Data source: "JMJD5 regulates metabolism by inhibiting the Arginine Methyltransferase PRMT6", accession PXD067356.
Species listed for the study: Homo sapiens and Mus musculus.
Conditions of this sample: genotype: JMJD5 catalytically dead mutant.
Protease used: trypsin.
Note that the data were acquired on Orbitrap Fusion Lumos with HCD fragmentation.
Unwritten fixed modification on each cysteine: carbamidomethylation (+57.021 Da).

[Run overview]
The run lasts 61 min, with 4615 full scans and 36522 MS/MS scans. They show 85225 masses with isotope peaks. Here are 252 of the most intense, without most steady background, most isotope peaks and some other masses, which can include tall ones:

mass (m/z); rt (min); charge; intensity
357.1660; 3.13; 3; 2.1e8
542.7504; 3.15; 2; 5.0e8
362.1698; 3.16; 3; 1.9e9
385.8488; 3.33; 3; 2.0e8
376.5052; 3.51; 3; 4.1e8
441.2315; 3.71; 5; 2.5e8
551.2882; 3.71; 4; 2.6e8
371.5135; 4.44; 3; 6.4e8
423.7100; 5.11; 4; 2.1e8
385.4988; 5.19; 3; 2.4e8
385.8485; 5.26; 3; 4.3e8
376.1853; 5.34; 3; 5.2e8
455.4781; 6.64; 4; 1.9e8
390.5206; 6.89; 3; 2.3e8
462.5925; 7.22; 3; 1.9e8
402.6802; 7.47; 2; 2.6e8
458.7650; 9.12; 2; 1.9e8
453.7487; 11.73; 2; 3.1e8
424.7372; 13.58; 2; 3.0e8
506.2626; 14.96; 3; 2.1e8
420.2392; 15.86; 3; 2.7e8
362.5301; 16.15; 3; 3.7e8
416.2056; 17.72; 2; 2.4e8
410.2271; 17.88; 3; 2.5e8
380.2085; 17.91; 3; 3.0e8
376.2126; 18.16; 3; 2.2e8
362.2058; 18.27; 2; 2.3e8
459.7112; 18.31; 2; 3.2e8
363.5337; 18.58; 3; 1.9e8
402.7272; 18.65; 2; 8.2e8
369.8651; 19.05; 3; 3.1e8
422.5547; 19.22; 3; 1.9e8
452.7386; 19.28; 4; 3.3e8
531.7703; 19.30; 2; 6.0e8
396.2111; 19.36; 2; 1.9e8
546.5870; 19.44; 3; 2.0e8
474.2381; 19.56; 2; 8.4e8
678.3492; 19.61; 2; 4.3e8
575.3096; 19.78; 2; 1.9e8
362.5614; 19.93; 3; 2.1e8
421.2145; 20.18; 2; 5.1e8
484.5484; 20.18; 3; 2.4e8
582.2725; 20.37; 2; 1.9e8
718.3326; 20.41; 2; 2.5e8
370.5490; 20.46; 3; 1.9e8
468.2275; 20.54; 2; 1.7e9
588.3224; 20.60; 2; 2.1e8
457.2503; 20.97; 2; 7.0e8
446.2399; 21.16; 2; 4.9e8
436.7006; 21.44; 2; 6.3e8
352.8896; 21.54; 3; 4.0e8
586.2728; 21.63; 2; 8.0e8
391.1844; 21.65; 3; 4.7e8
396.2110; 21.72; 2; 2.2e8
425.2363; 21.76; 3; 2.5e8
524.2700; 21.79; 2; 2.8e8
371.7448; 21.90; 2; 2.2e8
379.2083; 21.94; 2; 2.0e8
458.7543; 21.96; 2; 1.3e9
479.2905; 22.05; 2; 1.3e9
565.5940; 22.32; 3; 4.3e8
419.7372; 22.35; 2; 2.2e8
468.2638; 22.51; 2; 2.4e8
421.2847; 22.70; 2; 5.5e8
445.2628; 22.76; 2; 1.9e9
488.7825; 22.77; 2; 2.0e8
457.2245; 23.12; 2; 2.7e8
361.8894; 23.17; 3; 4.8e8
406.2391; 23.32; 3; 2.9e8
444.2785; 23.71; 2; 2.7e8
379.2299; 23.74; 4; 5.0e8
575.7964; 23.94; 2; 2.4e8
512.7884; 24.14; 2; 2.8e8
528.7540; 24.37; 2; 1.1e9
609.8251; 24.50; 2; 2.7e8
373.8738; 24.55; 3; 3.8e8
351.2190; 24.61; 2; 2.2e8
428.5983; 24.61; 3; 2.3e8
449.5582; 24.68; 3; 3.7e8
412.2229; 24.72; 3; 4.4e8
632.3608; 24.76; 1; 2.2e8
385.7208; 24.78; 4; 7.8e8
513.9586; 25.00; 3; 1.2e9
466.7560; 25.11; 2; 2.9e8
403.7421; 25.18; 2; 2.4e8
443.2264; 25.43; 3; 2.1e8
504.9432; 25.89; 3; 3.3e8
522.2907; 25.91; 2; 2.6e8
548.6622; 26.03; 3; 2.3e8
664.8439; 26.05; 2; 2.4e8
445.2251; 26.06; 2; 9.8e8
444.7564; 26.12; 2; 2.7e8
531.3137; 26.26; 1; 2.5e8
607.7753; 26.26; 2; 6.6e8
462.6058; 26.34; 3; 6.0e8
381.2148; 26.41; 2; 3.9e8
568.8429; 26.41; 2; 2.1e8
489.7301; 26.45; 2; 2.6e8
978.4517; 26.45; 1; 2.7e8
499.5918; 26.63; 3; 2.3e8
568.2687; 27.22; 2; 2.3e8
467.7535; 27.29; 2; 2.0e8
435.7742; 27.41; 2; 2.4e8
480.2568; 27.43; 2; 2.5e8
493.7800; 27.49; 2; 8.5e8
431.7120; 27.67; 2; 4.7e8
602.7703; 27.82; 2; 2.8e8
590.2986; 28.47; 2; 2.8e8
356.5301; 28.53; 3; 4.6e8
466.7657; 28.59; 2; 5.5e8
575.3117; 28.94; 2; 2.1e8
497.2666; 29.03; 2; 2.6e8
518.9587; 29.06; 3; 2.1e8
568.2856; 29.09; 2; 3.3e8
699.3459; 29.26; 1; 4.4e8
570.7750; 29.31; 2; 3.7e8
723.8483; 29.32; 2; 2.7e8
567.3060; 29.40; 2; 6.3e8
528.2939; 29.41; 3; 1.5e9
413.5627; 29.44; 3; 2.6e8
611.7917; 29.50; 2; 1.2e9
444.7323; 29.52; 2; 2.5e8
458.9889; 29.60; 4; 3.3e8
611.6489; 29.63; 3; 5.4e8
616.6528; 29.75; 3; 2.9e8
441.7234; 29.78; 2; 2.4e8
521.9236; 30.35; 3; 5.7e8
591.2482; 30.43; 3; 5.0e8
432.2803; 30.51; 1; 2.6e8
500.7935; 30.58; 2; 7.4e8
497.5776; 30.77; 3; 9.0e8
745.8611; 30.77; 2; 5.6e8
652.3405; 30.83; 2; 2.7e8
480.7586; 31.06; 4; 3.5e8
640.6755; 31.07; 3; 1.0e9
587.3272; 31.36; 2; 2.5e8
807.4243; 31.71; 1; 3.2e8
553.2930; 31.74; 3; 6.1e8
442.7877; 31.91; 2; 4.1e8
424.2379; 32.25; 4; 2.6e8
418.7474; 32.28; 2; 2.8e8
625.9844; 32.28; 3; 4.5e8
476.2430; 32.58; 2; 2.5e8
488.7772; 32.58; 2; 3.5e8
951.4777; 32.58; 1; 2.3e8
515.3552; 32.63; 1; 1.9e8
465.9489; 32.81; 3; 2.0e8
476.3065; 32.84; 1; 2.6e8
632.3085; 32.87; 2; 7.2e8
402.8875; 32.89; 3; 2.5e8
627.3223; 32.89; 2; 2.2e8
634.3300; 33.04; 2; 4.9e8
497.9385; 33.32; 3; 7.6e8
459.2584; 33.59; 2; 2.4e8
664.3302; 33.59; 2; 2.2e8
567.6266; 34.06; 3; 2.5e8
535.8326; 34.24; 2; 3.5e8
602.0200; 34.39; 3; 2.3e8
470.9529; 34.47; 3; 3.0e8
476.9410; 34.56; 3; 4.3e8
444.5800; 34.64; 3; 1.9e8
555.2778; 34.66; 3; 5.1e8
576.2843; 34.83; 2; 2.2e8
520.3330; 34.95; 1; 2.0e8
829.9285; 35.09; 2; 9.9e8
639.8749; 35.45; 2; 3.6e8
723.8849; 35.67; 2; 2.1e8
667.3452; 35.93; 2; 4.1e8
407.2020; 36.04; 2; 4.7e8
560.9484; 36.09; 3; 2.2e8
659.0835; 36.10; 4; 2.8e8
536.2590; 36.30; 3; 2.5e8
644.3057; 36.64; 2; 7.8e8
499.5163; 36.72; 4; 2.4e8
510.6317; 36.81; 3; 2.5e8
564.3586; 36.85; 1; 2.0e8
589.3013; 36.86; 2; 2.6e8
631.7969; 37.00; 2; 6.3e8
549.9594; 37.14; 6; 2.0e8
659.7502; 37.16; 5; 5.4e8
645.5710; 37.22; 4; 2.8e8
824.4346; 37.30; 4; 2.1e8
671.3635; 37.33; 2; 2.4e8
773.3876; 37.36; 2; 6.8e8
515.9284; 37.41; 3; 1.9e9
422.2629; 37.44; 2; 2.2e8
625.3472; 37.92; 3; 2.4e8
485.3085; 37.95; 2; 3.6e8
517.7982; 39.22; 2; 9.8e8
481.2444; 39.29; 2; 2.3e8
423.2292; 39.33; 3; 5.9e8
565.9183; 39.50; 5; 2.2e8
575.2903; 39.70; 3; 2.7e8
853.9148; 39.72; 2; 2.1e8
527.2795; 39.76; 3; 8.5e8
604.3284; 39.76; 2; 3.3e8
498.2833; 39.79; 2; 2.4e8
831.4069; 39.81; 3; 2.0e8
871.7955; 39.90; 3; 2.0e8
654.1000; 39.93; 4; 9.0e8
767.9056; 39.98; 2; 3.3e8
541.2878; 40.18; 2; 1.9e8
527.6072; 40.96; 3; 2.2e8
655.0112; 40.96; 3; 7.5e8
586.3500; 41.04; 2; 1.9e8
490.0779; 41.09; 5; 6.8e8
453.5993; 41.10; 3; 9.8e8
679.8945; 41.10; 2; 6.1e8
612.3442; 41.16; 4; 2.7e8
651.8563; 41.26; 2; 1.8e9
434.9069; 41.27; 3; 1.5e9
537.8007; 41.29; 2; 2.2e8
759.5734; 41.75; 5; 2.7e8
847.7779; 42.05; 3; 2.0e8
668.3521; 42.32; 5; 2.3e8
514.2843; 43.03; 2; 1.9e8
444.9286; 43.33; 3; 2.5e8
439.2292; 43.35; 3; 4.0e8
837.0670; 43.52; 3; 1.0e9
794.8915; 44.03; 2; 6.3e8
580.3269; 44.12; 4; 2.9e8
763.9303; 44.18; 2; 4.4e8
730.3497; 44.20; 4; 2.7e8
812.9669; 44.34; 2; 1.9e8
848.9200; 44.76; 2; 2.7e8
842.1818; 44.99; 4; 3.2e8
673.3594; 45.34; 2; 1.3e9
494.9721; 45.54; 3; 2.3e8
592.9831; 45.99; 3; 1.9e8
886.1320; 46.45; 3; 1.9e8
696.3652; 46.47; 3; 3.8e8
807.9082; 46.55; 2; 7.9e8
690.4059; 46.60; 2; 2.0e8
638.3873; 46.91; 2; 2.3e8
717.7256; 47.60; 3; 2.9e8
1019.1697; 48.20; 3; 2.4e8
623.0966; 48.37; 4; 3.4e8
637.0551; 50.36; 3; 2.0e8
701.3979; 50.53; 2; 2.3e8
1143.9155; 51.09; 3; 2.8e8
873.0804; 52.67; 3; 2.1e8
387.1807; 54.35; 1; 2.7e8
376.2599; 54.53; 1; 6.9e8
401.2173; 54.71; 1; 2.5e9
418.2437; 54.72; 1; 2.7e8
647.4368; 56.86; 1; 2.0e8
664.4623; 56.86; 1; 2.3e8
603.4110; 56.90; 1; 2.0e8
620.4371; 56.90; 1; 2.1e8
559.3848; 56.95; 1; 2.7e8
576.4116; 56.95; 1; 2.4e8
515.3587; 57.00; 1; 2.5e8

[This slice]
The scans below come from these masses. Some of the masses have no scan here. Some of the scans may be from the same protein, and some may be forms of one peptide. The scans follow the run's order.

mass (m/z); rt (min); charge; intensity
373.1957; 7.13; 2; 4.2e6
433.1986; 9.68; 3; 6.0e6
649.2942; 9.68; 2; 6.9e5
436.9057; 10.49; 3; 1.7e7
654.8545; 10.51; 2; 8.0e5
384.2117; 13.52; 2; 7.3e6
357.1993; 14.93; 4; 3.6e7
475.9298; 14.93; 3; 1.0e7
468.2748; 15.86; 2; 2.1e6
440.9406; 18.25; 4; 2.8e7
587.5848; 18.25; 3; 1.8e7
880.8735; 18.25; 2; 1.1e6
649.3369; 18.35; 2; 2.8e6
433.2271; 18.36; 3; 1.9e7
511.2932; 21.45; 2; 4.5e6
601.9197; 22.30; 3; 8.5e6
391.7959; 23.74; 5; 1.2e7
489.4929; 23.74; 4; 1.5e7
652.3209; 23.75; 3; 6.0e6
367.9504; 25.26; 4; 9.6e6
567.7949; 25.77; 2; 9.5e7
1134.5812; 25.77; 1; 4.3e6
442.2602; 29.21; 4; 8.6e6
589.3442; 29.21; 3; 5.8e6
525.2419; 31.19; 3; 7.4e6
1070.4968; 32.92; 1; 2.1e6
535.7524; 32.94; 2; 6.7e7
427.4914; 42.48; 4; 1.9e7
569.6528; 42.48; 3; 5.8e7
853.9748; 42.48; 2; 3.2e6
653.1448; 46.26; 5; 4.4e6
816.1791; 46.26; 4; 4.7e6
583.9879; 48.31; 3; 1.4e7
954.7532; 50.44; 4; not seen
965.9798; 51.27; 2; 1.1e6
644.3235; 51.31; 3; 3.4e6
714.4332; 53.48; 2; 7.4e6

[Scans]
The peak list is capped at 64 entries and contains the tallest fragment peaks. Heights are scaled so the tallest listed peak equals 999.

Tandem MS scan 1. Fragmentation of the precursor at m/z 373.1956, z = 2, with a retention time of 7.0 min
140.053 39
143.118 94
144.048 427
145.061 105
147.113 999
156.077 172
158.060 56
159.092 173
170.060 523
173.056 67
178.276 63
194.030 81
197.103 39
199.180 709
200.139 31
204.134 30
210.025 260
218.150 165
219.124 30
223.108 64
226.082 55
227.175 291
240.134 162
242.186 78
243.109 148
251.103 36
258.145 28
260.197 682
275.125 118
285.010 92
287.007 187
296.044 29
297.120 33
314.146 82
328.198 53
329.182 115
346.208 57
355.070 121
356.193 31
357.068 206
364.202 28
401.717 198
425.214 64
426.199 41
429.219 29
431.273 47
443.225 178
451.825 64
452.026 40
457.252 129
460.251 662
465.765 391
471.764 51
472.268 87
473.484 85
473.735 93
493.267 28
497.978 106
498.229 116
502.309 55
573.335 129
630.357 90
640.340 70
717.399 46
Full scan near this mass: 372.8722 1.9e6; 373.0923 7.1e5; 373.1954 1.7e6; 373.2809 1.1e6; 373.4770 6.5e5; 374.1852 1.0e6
Possible sequences:
  DGLNQAK (99%)
Assignments:
m/z 147.113: y1
m/z 460.251: y4
m/z 443.225: y4-NH3
m/z 218.150: y2
m/z 573.335: y5
m/z 329.182: y3-NH3
m/z 145.061: a2
m/z 630.357: y6
m/z 314.146: NQA internal
m/z 173.056: b2
m/z 346.208: y3
m/z 328.198: y3-H2O
m/z 200.139: y2-H2O
m/z 356.193: LNQ internal
m/z 258.145: a3

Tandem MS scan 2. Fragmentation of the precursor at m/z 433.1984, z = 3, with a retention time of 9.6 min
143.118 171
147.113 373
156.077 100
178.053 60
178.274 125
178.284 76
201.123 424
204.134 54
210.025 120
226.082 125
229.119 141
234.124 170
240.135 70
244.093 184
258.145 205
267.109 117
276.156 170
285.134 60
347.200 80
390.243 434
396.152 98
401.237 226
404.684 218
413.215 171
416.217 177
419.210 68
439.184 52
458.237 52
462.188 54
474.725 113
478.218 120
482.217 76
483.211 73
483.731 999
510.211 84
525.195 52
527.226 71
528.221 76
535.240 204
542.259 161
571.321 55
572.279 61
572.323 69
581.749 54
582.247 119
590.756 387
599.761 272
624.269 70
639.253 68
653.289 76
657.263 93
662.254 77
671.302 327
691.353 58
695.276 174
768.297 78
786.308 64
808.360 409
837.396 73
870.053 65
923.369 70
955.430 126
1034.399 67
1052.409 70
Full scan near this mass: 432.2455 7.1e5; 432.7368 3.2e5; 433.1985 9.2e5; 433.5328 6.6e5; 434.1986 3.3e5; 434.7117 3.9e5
Possible sequences:
  VENFHEEHEK (99%)
Assignments:
m/z 201.123: a2
m/z 808.360: y6
m/z 590.756: y9-H2O++
m/z 147.113: y1
m/z 671.302: y5
m/z 599.761: y9++
m/z 404.684: y6++
m/z 258.145: y2-H2O
m/z 535.240: y8++
m/z 244.093: EN internal
m/z 413.215: y3
m/z 276.156: y2
m/z 542.259: y4
m/z 229.119: b2
m/z 955.430: y7
m/z 226.082: EN-H2O internal
m/z 478.218: y7++
m/z 267.109: HE internal
m/z 396.152: HEE internal
m/z 528.221: ENFH internal
m/z 653.289: y5-H2O
m/z 285.134: FH internal
m/z 525.195: EEHE internal

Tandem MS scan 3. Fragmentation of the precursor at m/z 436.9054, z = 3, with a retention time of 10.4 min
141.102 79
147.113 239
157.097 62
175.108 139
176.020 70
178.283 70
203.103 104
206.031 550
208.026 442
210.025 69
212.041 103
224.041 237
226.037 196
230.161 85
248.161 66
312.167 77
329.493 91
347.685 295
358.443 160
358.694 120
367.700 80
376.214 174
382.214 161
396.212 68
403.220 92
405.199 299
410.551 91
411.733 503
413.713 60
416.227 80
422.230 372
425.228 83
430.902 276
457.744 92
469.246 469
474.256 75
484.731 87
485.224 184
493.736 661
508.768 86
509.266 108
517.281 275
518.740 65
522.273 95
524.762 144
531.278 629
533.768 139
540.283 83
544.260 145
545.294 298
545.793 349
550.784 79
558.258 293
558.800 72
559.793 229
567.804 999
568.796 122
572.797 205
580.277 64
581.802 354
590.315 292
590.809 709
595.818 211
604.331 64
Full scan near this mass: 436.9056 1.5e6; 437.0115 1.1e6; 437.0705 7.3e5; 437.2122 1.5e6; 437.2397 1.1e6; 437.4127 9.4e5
Possible sequences:
  TTTRFRPSNTK (99%)
Assignments:
m/z 531.278: b9++
m/z 422.230: b7-NH3++
m/z 581.802: b10++
m/z 545.793: y9-NH3++ M+1
m/z 545.294: y9-NH3++
m/z 430.902: parent-H2O+++
m/z 147.113: y1
m/z 595.818: y10-NH3++
m/z 572.797: b10-H2O++
m/z 382.214: b6++
m/z 175.108: a2
m/z 203.103: b2
m/z 522.273: b9-H2O++
m/z 403.220: y10+++
m/z 425.228: y7++
m/z 416.227: y7-H2O++
m/z 474.256: b8++
m/z 248.161: y2
m/z 604.331: y10++

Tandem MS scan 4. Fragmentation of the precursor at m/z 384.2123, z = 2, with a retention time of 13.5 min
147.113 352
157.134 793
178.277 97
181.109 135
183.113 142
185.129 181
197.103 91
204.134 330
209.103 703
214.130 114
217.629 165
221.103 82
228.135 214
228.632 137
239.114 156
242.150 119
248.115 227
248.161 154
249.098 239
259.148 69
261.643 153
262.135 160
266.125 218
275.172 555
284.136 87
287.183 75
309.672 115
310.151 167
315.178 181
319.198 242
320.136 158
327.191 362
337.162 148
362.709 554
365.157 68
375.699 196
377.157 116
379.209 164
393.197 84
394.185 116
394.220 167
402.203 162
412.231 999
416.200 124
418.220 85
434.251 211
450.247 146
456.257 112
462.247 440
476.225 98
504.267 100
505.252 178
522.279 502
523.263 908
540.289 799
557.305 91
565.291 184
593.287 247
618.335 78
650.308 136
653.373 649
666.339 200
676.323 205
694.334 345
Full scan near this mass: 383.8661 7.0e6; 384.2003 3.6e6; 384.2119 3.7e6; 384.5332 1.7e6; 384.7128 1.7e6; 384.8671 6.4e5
Possible sequences:
  (carb)-ALQHAGK (90%)
Assignments:
m/z 412.231: y4
m/z 523.263: y5-NH3
m/z 540.289: y5
m/z 653.373: y6
m/z 275.172: y3
m/z 327.191: y6++
m/z 147.113: y1
m/z 204.134: y2
m/z 266.125: HAG internal
m/z 228.135: b2
m/z 375.699: parent-NH3++
m/z 394.220: y4-H2O
m/z 379.209: LQH internal
m/z 262.135: y5-NH3++
m/z 337.162: QHA internal
m/z 450.247: LQHA internal
m/z 394.185: QHAG internal
m/z 476.225: b4-NH3

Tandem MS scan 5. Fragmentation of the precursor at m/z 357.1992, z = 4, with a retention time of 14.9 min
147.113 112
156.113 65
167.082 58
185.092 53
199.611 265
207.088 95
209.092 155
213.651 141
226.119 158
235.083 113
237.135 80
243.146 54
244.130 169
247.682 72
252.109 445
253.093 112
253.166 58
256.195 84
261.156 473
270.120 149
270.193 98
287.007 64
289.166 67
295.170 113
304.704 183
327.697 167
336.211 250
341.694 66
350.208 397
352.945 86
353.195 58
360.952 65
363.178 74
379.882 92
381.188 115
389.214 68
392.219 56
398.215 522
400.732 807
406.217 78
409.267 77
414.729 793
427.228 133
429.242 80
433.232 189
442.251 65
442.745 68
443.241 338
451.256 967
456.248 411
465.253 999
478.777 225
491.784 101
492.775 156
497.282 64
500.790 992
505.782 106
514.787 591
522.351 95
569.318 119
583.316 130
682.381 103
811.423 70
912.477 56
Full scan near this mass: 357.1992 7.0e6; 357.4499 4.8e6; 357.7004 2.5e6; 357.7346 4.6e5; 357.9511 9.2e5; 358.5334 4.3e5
Possible sequences:
  IRRLCETVHNK (99%)
Assignments:
m/z 465.253: b7++
m/z 414.729: b6++
m/z 514.787: b8++
m/z 398.215: y3
m/z 261.156: y2
m/z 252.109: HN internal
m/z 456.248: b7-H2O++
m/z 350.208: b5++
m/z 199.611: y3++
m/z 244.130: y2-NH3
m/z 213.651: b3++
m/z 427.228: b10+++
m/z 583.316: b9++
m/z 381.188: y3-NH3
m/z 147.113: y1
m/z 505.782: b8-H2O++
m/z 682.381: b5-NH3
m/z 270.193: b2
m/z 522.351: b4-NH3
m/z 352.945: parent-NH3++++
m/z 237.135: VH internal
m/z 406.217: b6-NH3++
m/z 409.267: b3-NH3
m/z 811.423: b6-NH3
m/z 389.214: b9+++
m/z 341.694: b5-NH3++
m/z 497.282: y4
m/z 253.166: b2-NH3
m/z 353.195: parent-NH3++++ M+1
m/z 912.477: b7-NH3
m/z 243.146: y2-H2O

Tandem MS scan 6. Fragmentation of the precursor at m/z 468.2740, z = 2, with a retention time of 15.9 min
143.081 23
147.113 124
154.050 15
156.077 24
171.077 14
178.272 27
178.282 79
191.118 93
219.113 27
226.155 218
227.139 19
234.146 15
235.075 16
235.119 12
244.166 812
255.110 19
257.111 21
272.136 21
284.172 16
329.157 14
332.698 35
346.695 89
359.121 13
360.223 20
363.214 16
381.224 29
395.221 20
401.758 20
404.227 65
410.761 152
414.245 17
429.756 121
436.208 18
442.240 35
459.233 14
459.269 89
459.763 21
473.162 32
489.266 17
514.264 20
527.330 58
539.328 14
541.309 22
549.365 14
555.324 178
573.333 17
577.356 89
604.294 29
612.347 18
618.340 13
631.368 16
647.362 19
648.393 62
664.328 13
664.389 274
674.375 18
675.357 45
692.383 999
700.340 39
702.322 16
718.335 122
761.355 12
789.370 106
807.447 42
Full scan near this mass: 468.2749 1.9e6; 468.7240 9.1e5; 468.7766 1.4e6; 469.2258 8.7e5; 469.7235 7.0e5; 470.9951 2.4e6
Possible sequences:
  DRGILHPK (99%)
Assignments:
m/z 692.383: b6
m/z 244.166: y2
m/z 664.389: a6
m/z 226.155: y2-H2O
m/z 555.324: b5
m/z 410.761: y7++
m/z 147.113: y1
m/z 346.695: b6++
m/z 459.269: parent-H2O++
m/z 527.330: a5
m/z 675.357: b6-NH3
m/z 442.240: b4
m/z 381.224: y3
m/z 459.763: parent-NH3++
m/z 272.136: b2
m/z 395.221: b7++
m/z 255.110: b2-NH3
m/z 227.139: y2-NH3
m/z 674.375: b6-H2O
m/z 414.245: a4
m/z 363.214: y3-H2O
m/z 329.157: b3
m/z 235.119: HP internal

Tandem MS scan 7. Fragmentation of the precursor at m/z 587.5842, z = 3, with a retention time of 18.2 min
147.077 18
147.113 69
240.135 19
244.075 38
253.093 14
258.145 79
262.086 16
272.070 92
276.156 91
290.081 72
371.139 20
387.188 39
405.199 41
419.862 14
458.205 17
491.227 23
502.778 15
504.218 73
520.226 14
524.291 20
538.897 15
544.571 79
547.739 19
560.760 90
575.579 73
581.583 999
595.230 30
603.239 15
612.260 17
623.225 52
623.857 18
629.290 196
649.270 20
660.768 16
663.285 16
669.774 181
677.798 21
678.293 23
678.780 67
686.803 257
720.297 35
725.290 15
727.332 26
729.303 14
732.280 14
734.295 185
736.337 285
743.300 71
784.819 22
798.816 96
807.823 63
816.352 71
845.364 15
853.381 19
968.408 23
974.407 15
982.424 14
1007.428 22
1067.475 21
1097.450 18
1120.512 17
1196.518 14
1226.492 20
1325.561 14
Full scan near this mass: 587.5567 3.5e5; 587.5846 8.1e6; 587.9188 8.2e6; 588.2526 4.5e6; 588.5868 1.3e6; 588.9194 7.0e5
Possible sequences:
  ECVDHLSRDEDEEK (99%)
Assignments:
m/z 581.583: parent-H2O+++
m/z 736.337: y12++
m/z 686.803: y11++
m/z 629.290: y10++
m/z 734.295: b12-H2O++
m/z 669.774: b11-H2O++
m/z 798.816: b13-H2O++
m/z 272.070: b2-H2O
m/z 276.156: y2
m/z 560.760: y9++
m/z 258.145: y2-H2O
m/z 544.571: y13+++
m/z 504.218: y8++
m/z 290.081: b2
m/z 816.352: y13++
m/z 743.300: b12++
m/z 147.113: y1
m/z 678.780: b11++
m/z 807.823: b13++
m/z 623.225: b5-H2O
m/z 405.199: y3
m/z 387.188: y3-H2O
m/z 727.332: y12-H2O++
m/z 678.293: y11-NH3++
m/z 491.227: y12+++
m/z 1007.428: y8
m/z 677.798: y11-H2O++
m/z 371.139: b3-H2O
m/z 649.270: y5
m/z 547.739: b9-H2O++
m/z 458.205: y11+++
m/z 612.260: b10-H2O++
m/z 1120.512: y9
m/z 262.086: a2
m/z 253.093: DH internal
m/z 520.226: y4

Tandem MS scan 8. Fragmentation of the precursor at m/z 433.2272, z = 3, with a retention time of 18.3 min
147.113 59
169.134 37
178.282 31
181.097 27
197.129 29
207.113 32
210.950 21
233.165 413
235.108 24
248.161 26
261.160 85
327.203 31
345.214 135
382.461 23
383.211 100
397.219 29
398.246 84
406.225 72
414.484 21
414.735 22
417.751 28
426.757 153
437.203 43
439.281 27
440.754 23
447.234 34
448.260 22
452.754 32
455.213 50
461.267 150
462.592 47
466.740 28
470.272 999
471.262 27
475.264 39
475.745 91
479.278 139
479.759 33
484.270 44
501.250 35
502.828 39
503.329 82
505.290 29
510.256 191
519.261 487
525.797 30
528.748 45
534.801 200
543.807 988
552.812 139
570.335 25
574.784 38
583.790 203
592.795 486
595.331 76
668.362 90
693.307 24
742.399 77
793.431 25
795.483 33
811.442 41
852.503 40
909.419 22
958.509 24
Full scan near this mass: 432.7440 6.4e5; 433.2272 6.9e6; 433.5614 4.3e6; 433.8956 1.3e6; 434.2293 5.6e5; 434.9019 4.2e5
Possible sequences:
  IFSGPKRS(ph)PTK (98%)
Assignments:
m/z 470.272: y9-H3PO4++
m/z 543.807: y10-H3PO4++
m/z 519.261: y9++
m/z 592.795: y10++
m/z 233.165: a2
m/z 583.790: y10-H2O++
m/z 510.256: y9-H2O++
m/z 426.757: y8-H3PO4++
m/z 345.214: y3
m/z 475.745: y8++
m/z 261.160: b2
m/z 398.246: y7-H3PO4++
m/z 147.113: y1
m/z 852.503: y8-H3PO4
m/z 447.234: y7++
m/z 795.483: y7-H3PO4
m/z 207.113: FS-CO internal
m/z 327.203: y3-H2O
m/z 466.740: y8-H2O++
m/z 439.281: GPKR internal
m/z 248.161: y2
m/z 570.335: y5-H3PO4
m/z 235.108: FS internal

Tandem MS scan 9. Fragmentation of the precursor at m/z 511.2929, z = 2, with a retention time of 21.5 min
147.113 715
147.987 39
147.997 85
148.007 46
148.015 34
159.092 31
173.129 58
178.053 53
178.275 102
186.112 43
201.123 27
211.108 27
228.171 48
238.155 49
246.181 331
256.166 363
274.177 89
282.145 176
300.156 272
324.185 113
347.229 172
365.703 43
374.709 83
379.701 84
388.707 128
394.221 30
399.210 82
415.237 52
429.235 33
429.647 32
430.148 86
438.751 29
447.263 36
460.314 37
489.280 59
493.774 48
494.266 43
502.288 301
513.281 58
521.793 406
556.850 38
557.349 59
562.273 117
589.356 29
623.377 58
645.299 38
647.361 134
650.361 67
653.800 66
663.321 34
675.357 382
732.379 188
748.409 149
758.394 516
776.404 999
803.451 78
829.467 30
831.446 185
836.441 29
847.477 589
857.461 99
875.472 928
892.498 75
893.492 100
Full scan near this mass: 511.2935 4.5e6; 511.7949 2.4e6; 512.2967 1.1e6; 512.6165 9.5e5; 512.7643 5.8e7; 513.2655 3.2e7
Possible sequences:
  GANRYLTVK (99%)
Assignments:
m/z 776.404: b7
m/z 875.472: b8
m/z 147.113: y1
m/z 847.477: a8
m/z 758.394: b7-H2O
m/z 675.357: b6
m/z 246.181: y2
m/z 502.288: parent-H2O++
m/z 347.229: y3
m/z 748.409: a7
m/z 647.361: a6
m/z 388.707: b7++
m/z 562.273: b5
m/z 857.461: b8-H2O
m/z 379.701: b7-H2O++
m/z 399.210: b4
m/z 173.129: TV-CO internal
m/z 623.377: y5
m/z 228.171: y2-H2O
m/z 460.314: y4
m/z 447.263: y7++
m/z 429.235: b8-H2O++
m/z 438.751: y7-NH3++
m/z 201.123: TV internal

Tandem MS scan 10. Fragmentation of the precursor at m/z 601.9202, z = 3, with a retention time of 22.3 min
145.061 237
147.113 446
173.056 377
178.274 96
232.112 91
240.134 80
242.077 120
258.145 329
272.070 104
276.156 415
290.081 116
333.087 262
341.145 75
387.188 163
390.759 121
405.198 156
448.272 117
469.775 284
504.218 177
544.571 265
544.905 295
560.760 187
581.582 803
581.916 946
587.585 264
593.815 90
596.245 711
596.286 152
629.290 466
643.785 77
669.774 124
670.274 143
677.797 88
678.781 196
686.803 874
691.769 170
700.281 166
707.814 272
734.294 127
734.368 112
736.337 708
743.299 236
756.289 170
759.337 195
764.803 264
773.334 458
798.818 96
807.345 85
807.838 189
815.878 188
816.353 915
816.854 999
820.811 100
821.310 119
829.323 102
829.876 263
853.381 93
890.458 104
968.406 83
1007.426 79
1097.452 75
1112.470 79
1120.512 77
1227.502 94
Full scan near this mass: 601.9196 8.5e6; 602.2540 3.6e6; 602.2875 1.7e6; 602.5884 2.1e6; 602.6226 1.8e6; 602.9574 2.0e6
Relative to scan 7, the neutral mass is about 43.01 Da heavier. Shared peaks include that scan's y8++, y9, y9++, y10++, y11++, y12++, y13++ and y13+++. Moved by the same mass, divided by the ion's charge: scan 7's b2 to 333.087, b11++ to 700.281, b12++ to 764.803, b13++ to 829.323.
Possible sequences:
  (carb)-ECVDHLSRDEDEEK (90%)
Assignments:
m/z 816.854: y13++ M+1
m/z 816.353: y13++
m/z 686.803: y11++
m/z 596.245: parent-NH3+++
m/z 736.337: y12++
m/z 629.290: y10++
m/z 147.113: y1
m/z 276.156: y2
m/z 173.056: b1
m/z 258.145: y2-H2O
m/z 544.905: y13+++ M+1
m/z 544.571: y13+++
m/z 764.803: b12++
m/z 333.087: b2
m/z 145.061: a1
m/z 807.838: y13-NH3++
m/z 560.760: y9++
m/z 504.218: y8++
m/z 756.289: b12-NH3++
m/z 691.769: b11-NH3++
m/z 700.281: b11++
m/z 387.188: y3-H2O
m/z 405.198: y3
m/z 821.310: b13-NH3++ M+1
m/z 829.323: b13++
m/z 820.811: b13-NH3++
m/z 677.797: y11-H2O++
m/z 807.345: y13-H2O++
m/z 1007.426: y8
m/z 1120.512: y9

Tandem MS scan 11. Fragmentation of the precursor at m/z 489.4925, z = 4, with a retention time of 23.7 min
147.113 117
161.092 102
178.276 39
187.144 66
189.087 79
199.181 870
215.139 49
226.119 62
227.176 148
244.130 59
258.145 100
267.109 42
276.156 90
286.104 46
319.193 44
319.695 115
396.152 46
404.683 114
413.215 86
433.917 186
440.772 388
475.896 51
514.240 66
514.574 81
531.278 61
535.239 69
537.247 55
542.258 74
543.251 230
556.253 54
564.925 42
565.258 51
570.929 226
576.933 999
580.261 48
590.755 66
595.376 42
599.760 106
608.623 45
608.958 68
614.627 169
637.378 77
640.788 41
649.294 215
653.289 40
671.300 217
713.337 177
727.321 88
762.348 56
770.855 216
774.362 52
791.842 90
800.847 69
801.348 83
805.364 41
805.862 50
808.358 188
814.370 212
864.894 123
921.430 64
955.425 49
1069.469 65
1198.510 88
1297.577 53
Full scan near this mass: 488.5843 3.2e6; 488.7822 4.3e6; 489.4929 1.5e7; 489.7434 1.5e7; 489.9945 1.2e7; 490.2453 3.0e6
Against scan 2, the neutral mass is about 657.37 Da heavier. Shared peaks include that scan's y3, y4, y5, y6, y6++, y7, y8++ and y9++.
Possible sequences:
  LITSDKVENFHEEHEK (99%)
Assignments:
m/z 576.933: y14+++
m/z 199.181: a2
m/z 543.251: y13+++
m/z 671.300: y5
m/z 770.855: y12++
m/z 649.294: y10++
m/z 814.370: y13++
m/z 808.358: y6
m/z 713.337: y11++
m/z 614.627: y15+++
m/z 227.176: b2
m/z 864.894: y14++
m/z 147.113: y1
m/z 404.683: y6++
m/z 599.760: y9++
m/z 161.092: TS-CO internal
m/z 258.145: y2-H2O
m/z 276.156: y2
m/z 1198.510: y9
m/z 413.215: y3
m/z 514.574: y12+++ M+1
m/z 189.087: TS internal
m/z 542.258: y4
m/z 535.239: y8++
m/z 187.144: IT-CO internal
m/z 514.240: y12+++
m/z 590.755: y9-H2O++
m/z 1069.469: y8
m/z 921.430: y15++
m/z 244.130: DK internal
m/z 762.348: y12-NH3++
m/z 1297.577: y10
m/z 475.896: y11+++
m/z 805.862: y13-NH3++
m/z 215.139: IT internal
m/z 955.425: y7
m/z 396.152: HEE internal
m/z 267.109: HE internal
m/z 805.364: y13-H2O++
m/z 653.289: y5-H2O

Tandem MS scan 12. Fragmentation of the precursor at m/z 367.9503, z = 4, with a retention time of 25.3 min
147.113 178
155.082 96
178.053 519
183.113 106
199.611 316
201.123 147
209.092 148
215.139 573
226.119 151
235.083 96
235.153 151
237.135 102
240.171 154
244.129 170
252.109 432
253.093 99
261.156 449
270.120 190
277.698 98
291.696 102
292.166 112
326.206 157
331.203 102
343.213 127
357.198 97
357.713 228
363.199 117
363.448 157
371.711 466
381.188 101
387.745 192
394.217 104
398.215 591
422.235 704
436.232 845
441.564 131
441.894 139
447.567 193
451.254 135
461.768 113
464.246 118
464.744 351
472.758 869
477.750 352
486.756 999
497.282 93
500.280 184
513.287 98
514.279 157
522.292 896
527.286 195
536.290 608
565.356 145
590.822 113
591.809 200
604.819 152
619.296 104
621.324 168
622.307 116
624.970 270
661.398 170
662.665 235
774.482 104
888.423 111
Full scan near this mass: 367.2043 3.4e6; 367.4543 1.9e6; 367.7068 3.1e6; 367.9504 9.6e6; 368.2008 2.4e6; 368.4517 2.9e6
Relative to scan 5, this peptide measures about 43.00 Da heavier. The peaks in common include that scan's y1, y2, y3, y3++ and y4. Shifted by that mass, divided by the ion's charge: scan 5's b3++ to 235.153, b5++ to 371.711, b6++ to 436.232, b7++ to 486.756, b8++ to 536.290.
Possible sequences:
  (carb)-IRRLCETVHNK (80%)
Assignments:
m/z 486.756: b7++
m/z 436.232: b6++
m/z 536.290: b8++
m/z 398.215: y3
m/z 371.711: b5++
m/z 261.156: y2
m/z 477.750: b7-H2O++
m/z 199.611: y3++
m/z 527.286: b8-H2O++
m/z 147.113: y1
m/z 244.129: y2-NH3
m/z 363.448: parent-H2O++++
m/z 604.819: b9++
m/z 235.153: b3++
m/z 565.356: b4-NH3
m/z 441.894: b10+++ M+1
m/z 441.564: b10+++
m/z 363.199: b5-NH3++
m/z 291.696: b4++
m/z 381.188: y3-NH3
m/z 497.282: y4

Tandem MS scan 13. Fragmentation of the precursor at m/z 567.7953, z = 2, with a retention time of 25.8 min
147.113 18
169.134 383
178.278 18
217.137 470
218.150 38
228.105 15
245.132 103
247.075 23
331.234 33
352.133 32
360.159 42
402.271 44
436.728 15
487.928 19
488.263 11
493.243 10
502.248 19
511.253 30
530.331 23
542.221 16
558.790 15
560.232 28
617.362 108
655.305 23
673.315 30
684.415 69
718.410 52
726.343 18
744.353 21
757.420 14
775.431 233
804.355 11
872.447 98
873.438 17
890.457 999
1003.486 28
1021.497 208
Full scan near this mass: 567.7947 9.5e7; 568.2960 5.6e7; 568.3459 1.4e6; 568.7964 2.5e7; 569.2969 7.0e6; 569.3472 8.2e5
Possible sequences:
  LMDGTSQALAK (99%)
Assignments:
m/z 890.457: y9
m/z 217.137: a2
m/z 775.431: y8
m/z 1021.497: y10
m/z 617.362: y6
m/z 245.132: b2
m/z 872.447: y9-H2O
m/z 718.410: y7
m/z 402.271: y4
m/z 360.159: b3
m/z 218.150: y2
m/z 331.234: y3
m/z 511.253: y10++
m/z 1003.486: y10-H2O
m/z 530.331: y5
m/z 247.075: MD internal
m/z 502.248: y10-H2O++
m/z 147.113: y1
m/z 873.438: y9-NH3
m/z 558.790: parent-H2O++
m/z 436.728: y9-H2O++
m/z 757.420: y8-H2O
m/z 804.355: b8

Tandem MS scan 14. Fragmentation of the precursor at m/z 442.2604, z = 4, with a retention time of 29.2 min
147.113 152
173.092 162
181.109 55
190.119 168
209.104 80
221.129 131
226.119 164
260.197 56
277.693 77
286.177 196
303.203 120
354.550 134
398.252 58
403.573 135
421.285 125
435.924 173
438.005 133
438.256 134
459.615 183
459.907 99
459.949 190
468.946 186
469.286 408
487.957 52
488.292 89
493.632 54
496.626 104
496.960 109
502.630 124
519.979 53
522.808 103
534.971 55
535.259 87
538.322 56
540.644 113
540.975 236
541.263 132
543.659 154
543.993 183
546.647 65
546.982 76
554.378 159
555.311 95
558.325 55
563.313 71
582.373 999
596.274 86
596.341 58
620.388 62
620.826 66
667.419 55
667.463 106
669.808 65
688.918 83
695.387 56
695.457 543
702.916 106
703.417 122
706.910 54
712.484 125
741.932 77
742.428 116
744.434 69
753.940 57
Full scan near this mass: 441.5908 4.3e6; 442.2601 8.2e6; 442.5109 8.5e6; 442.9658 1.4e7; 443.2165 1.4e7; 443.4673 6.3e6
Possible sequences:
  HAVRSLIQRFPVTNK (99%)
Assignments:
m/z 468.946: b12+++
m/z 543.993: y14+++ M+1
m/z 435.924: b11+++
m/z 173.092: y3-NH3++
m/z 543.659: y14+++
m/z 147.113: y1
m/z 403.573: b10+++
m/z 354.550: b9+++
m/z 438.256: parent-NH3++++ M+1
m/z 438.005: parent-NH3++++
m/z 502.630: b13+++
m/z 703.417: b12++ M+1
m/z 540.644: b14+++
m/z 702.916: b12++
m/z 522.808: b9-NH3++
m/z 209.104: b2
m/z 744.434: b13-H2O++
m/z 596.341: b10-NH3++
m/z 398.252: IQR internal
m/z 558.325: y5
m/z 181.109: a2
m/z 519.979: y13+++

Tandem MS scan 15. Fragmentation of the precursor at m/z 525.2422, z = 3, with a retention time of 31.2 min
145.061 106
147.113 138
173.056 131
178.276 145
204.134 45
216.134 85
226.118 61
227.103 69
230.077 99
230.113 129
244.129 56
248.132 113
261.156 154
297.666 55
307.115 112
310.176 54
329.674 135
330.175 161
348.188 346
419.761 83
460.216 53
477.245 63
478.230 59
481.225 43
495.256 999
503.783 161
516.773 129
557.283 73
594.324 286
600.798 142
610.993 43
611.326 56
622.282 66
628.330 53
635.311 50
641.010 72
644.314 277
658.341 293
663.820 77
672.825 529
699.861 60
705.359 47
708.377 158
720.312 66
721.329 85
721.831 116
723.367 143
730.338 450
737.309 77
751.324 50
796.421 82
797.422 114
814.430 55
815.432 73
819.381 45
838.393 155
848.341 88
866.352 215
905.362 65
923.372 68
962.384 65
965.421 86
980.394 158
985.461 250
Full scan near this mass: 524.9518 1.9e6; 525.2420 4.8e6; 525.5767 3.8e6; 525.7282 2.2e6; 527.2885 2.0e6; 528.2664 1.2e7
Possible sequences:
  GGN(deam)GSSKFDEVFSNK (99%)
Assignments:
m/z 495.256: y4
m/z 672.825: y12++
m/z 730.338: y13++
m/z 348.188: y3
m/z 594.324: y5
m/z 644.314: y11++
m/z 985.461: y8
m/z 330.175: y3-H2O
m/z 980.394: b10
m/z 838.393: y7
m/z 261.156: y2
m/z 723.367: y6
m/z 600.798: y10++
m/z 147.113: y1
m/z 173.056: GN(deam) internal
m/z 721.831: y13-NH3++
m/z 248.132: y4++
m/z 145.061: GS internal
m/z 230.077: b3
m/z 216.134: SK internal
m/z 721.329: y13-H2O++
m/z 663.820: y12-H2O++
m/z 557.283: y9++
m/z 962.384: b10-H2O
m/z 477.245: y4-H2O
m/z 478.230: y4-NH3
m/z 244.129: y2-NH3
m/z 297.666: y5++
m/z 635.311: y11-H2O++
m/z 705.359: y6-H2O

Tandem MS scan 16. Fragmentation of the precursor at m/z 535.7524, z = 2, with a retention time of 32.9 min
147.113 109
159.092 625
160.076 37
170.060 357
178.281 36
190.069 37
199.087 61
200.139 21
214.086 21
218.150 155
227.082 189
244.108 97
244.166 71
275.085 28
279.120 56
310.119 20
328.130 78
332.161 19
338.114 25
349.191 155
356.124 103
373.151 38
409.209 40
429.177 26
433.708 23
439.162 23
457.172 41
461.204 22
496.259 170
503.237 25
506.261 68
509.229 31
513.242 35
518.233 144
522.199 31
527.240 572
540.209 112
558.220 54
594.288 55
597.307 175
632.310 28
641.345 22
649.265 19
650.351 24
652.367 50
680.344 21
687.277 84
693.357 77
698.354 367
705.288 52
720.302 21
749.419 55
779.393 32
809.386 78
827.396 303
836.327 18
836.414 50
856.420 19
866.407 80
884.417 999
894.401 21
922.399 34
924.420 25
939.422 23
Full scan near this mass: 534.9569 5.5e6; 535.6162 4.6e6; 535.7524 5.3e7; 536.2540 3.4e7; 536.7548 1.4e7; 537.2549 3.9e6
Possible sequences:
  WGETTFMAK (99%)
Assignments:
m/z 884.417: y8
m/z 159.092: W immonium
m/z 527.240: parent-NH3++
m/z 698.354: y6
m/z 827.396: y7
m/z 597.307: y5
m/z 496.259: y4
m/z 349.191: y3
m/z 218.150: y2
m/z 147.113: y1
m/z 244.108: b2
m/z 866.407: y8-H2O
m/z 809.386: y7-H2O
m/z 373.151: b3
m/z 433.708: y8-H2O++
m/z 200.139: y2-H2O
m/z 680.344: y6-H2O
m/z 332.161: y3-NH3
Apparently also in the isolation window: HIDEVVYPPPVDPK, charge 3, m/z 535.62; its peaks: y2 244.166, b5 594.288, y6 652.367, b6 693.357, y7 749.419, b7 856.420

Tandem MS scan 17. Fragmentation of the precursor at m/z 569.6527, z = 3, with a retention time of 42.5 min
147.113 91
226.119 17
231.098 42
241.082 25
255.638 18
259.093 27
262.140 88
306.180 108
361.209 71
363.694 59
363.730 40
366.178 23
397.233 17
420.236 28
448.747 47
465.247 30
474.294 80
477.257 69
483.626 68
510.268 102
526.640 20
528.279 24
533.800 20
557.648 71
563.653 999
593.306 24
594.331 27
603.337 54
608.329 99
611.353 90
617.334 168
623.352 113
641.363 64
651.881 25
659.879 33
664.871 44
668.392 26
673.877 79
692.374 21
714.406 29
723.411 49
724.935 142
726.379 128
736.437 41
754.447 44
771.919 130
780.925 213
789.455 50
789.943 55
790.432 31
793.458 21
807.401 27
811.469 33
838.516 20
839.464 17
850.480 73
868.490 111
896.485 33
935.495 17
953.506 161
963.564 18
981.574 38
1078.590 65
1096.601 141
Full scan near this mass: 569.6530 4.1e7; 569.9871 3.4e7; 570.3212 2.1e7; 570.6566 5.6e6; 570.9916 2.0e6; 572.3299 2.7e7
Possible sequences:
  EELRLLGGLDHIVDK (99%)
Assignments:
m/z 563.653: parent-H2O+++
m/z 780.925: b14++
m/z 617.334: b11++
m/z 953.506: y9
m/z 724.935: y13++
m/z 1096.601: b10
m/z 771.919: b14-H2O++
m/z 726.379: y6
m/z 623.352: b5-H2O
m/z 868.490: b8
m/z 306.180: y5++
m/z 510.268: b4-H2O
m/z 608.329: b11-H2O++
m/z 147.113: y1
m/z 611.353: y5
m/z 262.140: y2
m/z 474.294: y4
m/z 673.877: b12++
m/z 850.480: b8-H2O
m/z 361.209: y3
m/z 477.257: y9++
m/z 483.626: y13+++
m/z 1078.590: b10-H2O
m/z 641.363: b5
m/z 363.694: y6++
m/z 789.455: y14++
m/z 723.411: b13++
m/z 448.747: y8++
m/z 664.871: b12-H2O++
m/z 754.447: b6
m/z 231.098: a2
m/z 736.437: b6-H2O
m/z 981.574: b9
m/z 659.879: y12-NH3++
m/z 896.485: y8
m/z 811.469: b7
m/z 465.247: DHIV internal
m/z 714.406: b13-H2O++
m/z 420.236: y7++
m/z 259.093: b2
m/z 594.331: y5-NH3
m/z 668.392: y12++
m/z 241.082: b2-H2O
m/z 528.279: b4
m/z 366.178: LDH internal
m/z 793.458: b7-H2O
m/z 533.800: y10++
m/z 526.640: y14+++
m/z 255.638: b4-H2O++
m/z 963.564: b9-H2O
m/z 935.495: y9-H2O
m/z 839.464: y7
m/z 397.233: b7-H2O++

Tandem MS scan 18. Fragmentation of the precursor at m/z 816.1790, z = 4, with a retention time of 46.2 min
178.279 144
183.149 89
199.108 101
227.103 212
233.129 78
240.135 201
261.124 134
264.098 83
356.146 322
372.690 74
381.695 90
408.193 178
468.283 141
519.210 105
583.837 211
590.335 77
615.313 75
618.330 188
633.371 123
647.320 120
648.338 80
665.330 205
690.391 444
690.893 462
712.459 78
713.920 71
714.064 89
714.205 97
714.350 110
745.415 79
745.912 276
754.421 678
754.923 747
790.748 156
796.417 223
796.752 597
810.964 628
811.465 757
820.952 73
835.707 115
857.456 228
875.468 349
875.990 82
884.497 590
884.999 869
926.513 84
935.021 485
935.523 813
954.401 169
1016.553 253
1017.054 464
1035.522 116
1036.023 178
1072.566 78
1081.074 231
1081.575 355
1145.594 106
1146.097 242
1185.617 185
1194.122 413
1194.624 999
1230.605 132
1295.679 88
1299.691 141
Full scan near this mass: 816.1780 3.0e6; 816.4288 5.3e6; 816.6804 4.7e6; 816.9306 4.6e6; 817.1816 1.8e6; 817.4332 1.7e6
Possible sequences:
  EKPYFPIPEEYTFIQNVPLEDRVRGPK (99%)
Assignments:
m/z 1194.624: y20++ M+1
m/z 884.999: y15++ M+1
m/z 935.523: y16++ M+1
m/z 811.465: y14++ M+1
m/z 754.923: y13++ M+1
m/z 754.421: y13++
m/z 810.964: y14++
m/z 796.752: y20+++ M+1
m/z 884.497: y15++
m/z 935.021: y16++
m/z 1017.054: y17++ M+1
m/z 690.893: y12++ M+1
m/z 690.391: y12++
m/z 1194.122: y20++
m/z 1081.575: y18++ M+1
m/z 875.468: b7
m/z 356.146: PEE internal
m/z 745.912: y13-NH3++
m/z 1016.553: y17++
m/z 1146.097: y19++ M+1
m/z 1081.074: y18++
m/z 857.456: b7-H2O
m/z 796.417: y20+++
m/z 227.103: PE internal
m/z 583.837: y10++
m/z 665.330: b5
m/z 240.135: b2-H2O
m/z 618.330: PYFPI internal
m/z 1185.617: y20-NH3++
m/z 408.193: PYF internal
m/z 261.124: PY internal
m/z 1230.605: b10
m/z 633.371: y11++
m/z 647.320: b5-H2O
m/z 1145.594: y19++
m/z 519.210: PEEY internal
m/z 199.108: PE-CO internal
m/z 381.695: b6++
m/z 926.513: y16-NH3++
m/z 875.990: y15-NH3++
m/z 745.415: y13-H2O++
m/z 712.459: y6
m/z 1072.566: y18-NH3++
m/z 233.129: PY-CO internal
m/z 372.690: b6-H2O++

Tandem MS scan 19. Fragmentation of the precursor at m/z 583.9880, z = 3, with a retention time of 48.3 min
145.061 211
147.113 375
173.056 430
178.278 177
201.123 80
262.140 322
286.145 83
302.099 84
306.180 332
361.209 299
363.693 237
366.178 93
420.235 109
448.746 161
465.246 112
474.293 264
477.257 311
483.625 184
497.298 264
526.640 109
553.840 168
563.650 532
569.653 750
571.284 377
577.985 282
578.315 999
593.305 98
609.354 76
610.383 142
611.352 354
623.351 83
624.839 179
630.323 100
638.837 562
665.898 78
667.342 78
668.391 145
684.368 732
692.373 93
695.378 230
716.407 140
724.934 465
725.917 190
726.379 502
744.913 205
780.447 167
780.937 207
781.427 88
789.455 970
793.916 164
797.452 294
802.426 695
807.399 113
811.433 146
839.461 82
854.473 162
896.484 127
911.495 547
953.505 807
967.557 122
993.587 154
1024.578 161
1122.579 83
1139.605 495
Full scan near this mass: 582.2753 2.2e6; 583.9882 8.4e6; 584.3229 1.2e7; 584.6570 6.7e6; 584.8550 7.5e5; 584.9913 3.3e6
Compared with scan 17, this peptide measures about 43.01 Da heavier. Recurring here: that scan's y8++, y9, y9++, y12++, y13++, y13+++, y14++ and y14+++. Shifted by that mass: that scan's b2 to 302.099, b4 to 571.284, b5 to 684.368, b6 to 797.452, b7 to 854.473.
Possible sequences:
  (carb)-EELRLLGGLDHIVDK (90%)
Assignments:
m/z 578.315: parent-NH3+++
m/z 789.455: y14++
m/z 953.505: y9
m/z 684.368: b5
m/z 802.426: b14++
m/z 638.837: b11++
m/z 911.495: b8
m/z 726.379: y6
m/z 1139.605: b10
m/z 724.934: y13++
m/z 173.056: b1
m/z 571.284: b4
m/z 147.113: y1
m/z 611.352: y5
m/z 306.180: y5++
m/z 262.140: y2
m/z 477.257: y9++
m/z 361.209: y3
m/z 797.452: b6
m/z 577.985: parent-H2O+++
m/z 474.293: y4
m/z 363.693: y6++
m/z 695.378: b12++
m/z 145.061: a1
m/z 780.937: y14-NH3++
m/z 744.913: b13++
m/z 483.625: y13+++
m/z 780.447: y14-H2O++
m/z 793.916: b14-NH3++
m/z 854.473: b7
m/z 448.746: y8++
m/z 1024.578: b9
m/z 668.391: y12++
m/z 896.484: y8
m/z 465.246: DHIV internal
m/z 420.235: y7++
m/z 526.640: y14+++
m/z 630.323: b11-NH3++
m/z 366.178: LDH internal
m/z 302.099: b2
m/z 1122.579: b10-NH3
m/z 286.145: b4++
m/z 839.461: y7
m/z 667.342: b5-NH3

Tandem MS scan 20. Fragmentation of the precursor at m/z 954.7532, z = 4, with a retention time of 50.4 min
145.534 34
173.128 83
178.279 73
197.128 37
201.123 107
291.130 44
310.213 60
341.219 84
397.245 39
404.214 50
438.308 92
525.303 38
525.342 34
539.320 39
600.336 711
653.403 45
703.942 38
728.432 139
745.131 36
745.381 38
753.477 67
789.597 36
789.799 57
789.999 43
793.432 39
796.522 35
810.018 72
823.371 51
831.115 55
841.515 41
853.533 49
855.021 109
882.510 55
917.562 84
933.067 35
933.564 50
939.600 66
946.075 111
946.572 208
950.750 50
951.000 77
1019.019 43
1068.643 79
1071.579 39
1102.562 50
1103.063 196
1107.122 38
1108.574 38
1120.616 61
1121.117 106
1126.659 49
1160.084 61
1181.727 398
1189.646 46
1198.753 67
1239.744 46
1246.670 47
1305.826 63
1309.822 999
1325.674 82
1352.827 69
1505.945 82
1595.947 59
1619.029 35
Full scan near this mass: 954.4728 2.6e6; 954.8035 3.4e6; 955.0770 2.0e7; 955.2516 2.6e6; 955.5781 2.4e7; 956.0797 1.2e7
Possible sequences:
  LVASLWGAERCLRVLESVTVHNPENQSYLIAYK (60%)
Assignments:
m/z 1103.063: y19++
m/z 1121.117: b20++ M+1
m/z 1325.674: y11
m/z 1120.616: b20++
m/z 831.115: b22+++

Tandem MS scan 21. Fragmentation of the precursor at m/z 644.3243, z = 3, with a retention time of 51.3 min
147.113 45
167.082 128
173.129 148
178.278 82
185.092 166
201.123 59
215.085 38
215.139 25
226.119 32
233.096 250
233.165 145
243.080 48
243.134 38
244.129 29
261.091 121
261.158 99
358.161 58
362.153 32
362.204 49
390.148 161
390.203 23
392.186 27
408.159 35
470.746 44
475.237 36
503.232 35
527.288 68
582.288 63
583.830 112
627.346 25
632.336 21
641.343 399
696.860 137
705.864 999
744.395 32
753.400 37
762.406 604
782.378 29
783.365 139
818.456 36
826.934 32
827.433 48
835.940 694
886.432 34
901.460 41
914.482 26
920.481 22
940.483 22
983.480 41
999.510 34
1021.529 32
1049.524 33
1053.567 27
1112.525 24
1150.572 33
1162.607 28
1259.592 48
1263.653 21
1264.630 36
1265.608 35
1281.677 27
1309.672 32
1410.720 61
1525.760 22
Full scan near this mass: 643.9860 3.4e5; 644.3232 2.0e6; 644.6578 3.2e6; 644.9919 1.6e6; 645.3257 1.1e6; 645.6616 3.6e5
Possible sequences:
  EMFLEDILRTTGYTNK (99%)
Assignments:
m/z 705.864: y12++
m/z 835.940: y14++
m/z 762.406: y13++
m/z 641.343: y11++
m/z 233.096: a2
m/z 390.148: b3-H2O
m/z 696.860: y12-H2O++
m/z 261.091: b2
m/z 583.830: y10++
m/z 261.158: y2
m/z 527.288: y9++
m/z 582.288: y5
m/z 1410.720: y12
m/z 358.161: LED internal
m/z 362.204: y3
m/z 827.433: y14-NH3++
m/z 243.080: b2-H2O
m/z 147.113: y1
m/z 470.746: y8++
m/z 901.460: y15++
m/z 243.134: LE internal
m/z 753.400: y13-H2O++
m/z 408.159: b3
m/z 503.232: b4-H2O
m/z 826.934: y14-H2O++
m/z 244.129: y2-NH3
m/z 1281.677: y11
m/z 1053.567: y9
m/z 215.139: LE-CO internal
m/z 390.203: FLE internal
m/z 940.483: y8
m/z 632.336: y11-H2O++

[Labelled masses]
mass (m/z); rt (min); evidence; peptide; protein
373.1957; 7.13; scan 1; DGLNQAK; WAPL
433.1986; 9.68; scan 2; VENFHEEHEK; WAPL
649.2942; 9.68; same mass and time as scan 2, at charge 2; VENFHEEHEK; WAPL
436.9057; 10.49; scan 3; TTTRFRPSNTK; WAPL
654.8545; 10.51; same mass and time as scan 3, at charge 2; TTTRFRPSNTK; WAPL
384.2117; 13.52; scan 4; (carb)-ALQHAGK; WAPL
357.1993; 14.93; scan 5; IRRLCETVHNK; WAPL
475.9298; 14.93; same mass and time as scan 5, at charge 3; IRRLCETVHNK; WAPL
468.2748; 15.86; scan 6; DRGILHPK; YTHDC2
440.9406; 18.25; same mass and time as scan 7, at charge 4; ECVDHLSRDEDEEK; WAPL
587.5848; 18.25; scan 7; ECVDHLSRDEDEEK; WAPL
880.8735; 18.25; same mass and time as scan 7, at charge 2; ECVDHLSRDEDEEK; WAPL
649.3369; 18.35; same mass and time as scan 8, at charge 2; IFSGPKRS(ph)PTK; WAPL
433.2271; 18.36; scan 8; IFSGPKRS(ph)PTK; WAPL
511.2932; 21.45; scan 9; GANRYLTVK; YTHDC2
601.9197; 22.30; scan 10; (carb)-ECVDHLSRDEDEEK; WAPL
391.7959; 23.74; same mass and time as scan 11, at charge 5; LITSDKVENFHEEHEK; WAPL
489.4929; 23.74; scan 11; LITSDKVENFHEEHEK; WAPL
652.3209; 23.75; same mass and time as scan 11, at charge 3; LITSDKVENFHEEHEK; WAPL
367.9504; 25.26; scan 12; (carb)-IRRLCETVHNK (uncertain); WAPL, if the peptide is right
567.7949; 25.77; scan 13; LMDGTSQALAK; WAPL
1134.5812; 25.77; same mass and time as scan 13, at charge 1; LMDGTSQALAK; WAPL
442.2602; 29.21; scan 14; HAVRSLIQRFPVTNK; YTHDC2
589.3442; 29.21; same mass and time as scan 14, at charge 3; HAVRSLIQRFPVTNK; YTHDC2
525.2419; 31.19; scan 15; GGN(deam)GSSKFDEVFSNK; WAPL
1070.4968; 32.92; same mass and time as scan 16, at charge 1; WGETTFMAK; WAPL
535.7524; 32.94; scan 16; WGETTFMAK; WAPL
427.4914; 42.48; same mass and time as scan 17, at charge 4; EELRLLGGLDHIVDK; WAPL
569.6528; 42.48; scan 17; EELRLLGGLDHIVDK; WAPL
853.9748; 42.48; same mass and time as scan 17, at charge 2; EELRLLGGLDHIVDK; WAPL
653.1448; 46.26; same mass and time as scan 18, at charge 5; EKPYFPIPEEYTFIQNVPLEDRVRGPK; HNRNPU
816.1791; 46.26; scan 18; EKPYFPIPEEYTFIQNVPLEDRVRGPK; HNRNPU
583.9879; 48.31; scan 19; (carb)-EELRLLGGLDHIVDK; WAPL
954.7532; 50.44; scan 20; LVASLWGAERCLRVLESVTVHNPENQSYLIAYK (uncertain); WAPL, if the peptide is right
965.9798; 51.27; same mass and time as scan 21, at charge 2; EMFLEDILRTTGYTNK; YTHDC2
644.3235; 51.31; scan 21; EMFLEDILRTTGYTNK; YTHDC2
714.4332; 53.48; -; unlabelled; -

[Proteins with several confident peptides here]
- Scans 1, 2, 3, 4, 5, 7, 8, 10, 11, 13, 15, 16, 17 and 19: 12 peptides of Wings apart-like protein homolog (WAPL, Q7Z5K2). These scans cover residues 13-27, 35-43, 163-178, 314-324, 332-338, 409-419, 542-552, 772-782, 813-827, 830-843 and 1108-1114 of its 1190 residues. Scans 12 and 20 may belong here too.
- Scans 6, 9, 14 and 21: 4 peptides of 3'-5' RNA helicase YTHDC2 (YTHDC2, Q9H6S0). These scans cover residues 95-103, 125-139, 377-392 and 1234-1241 of its 1430 residues.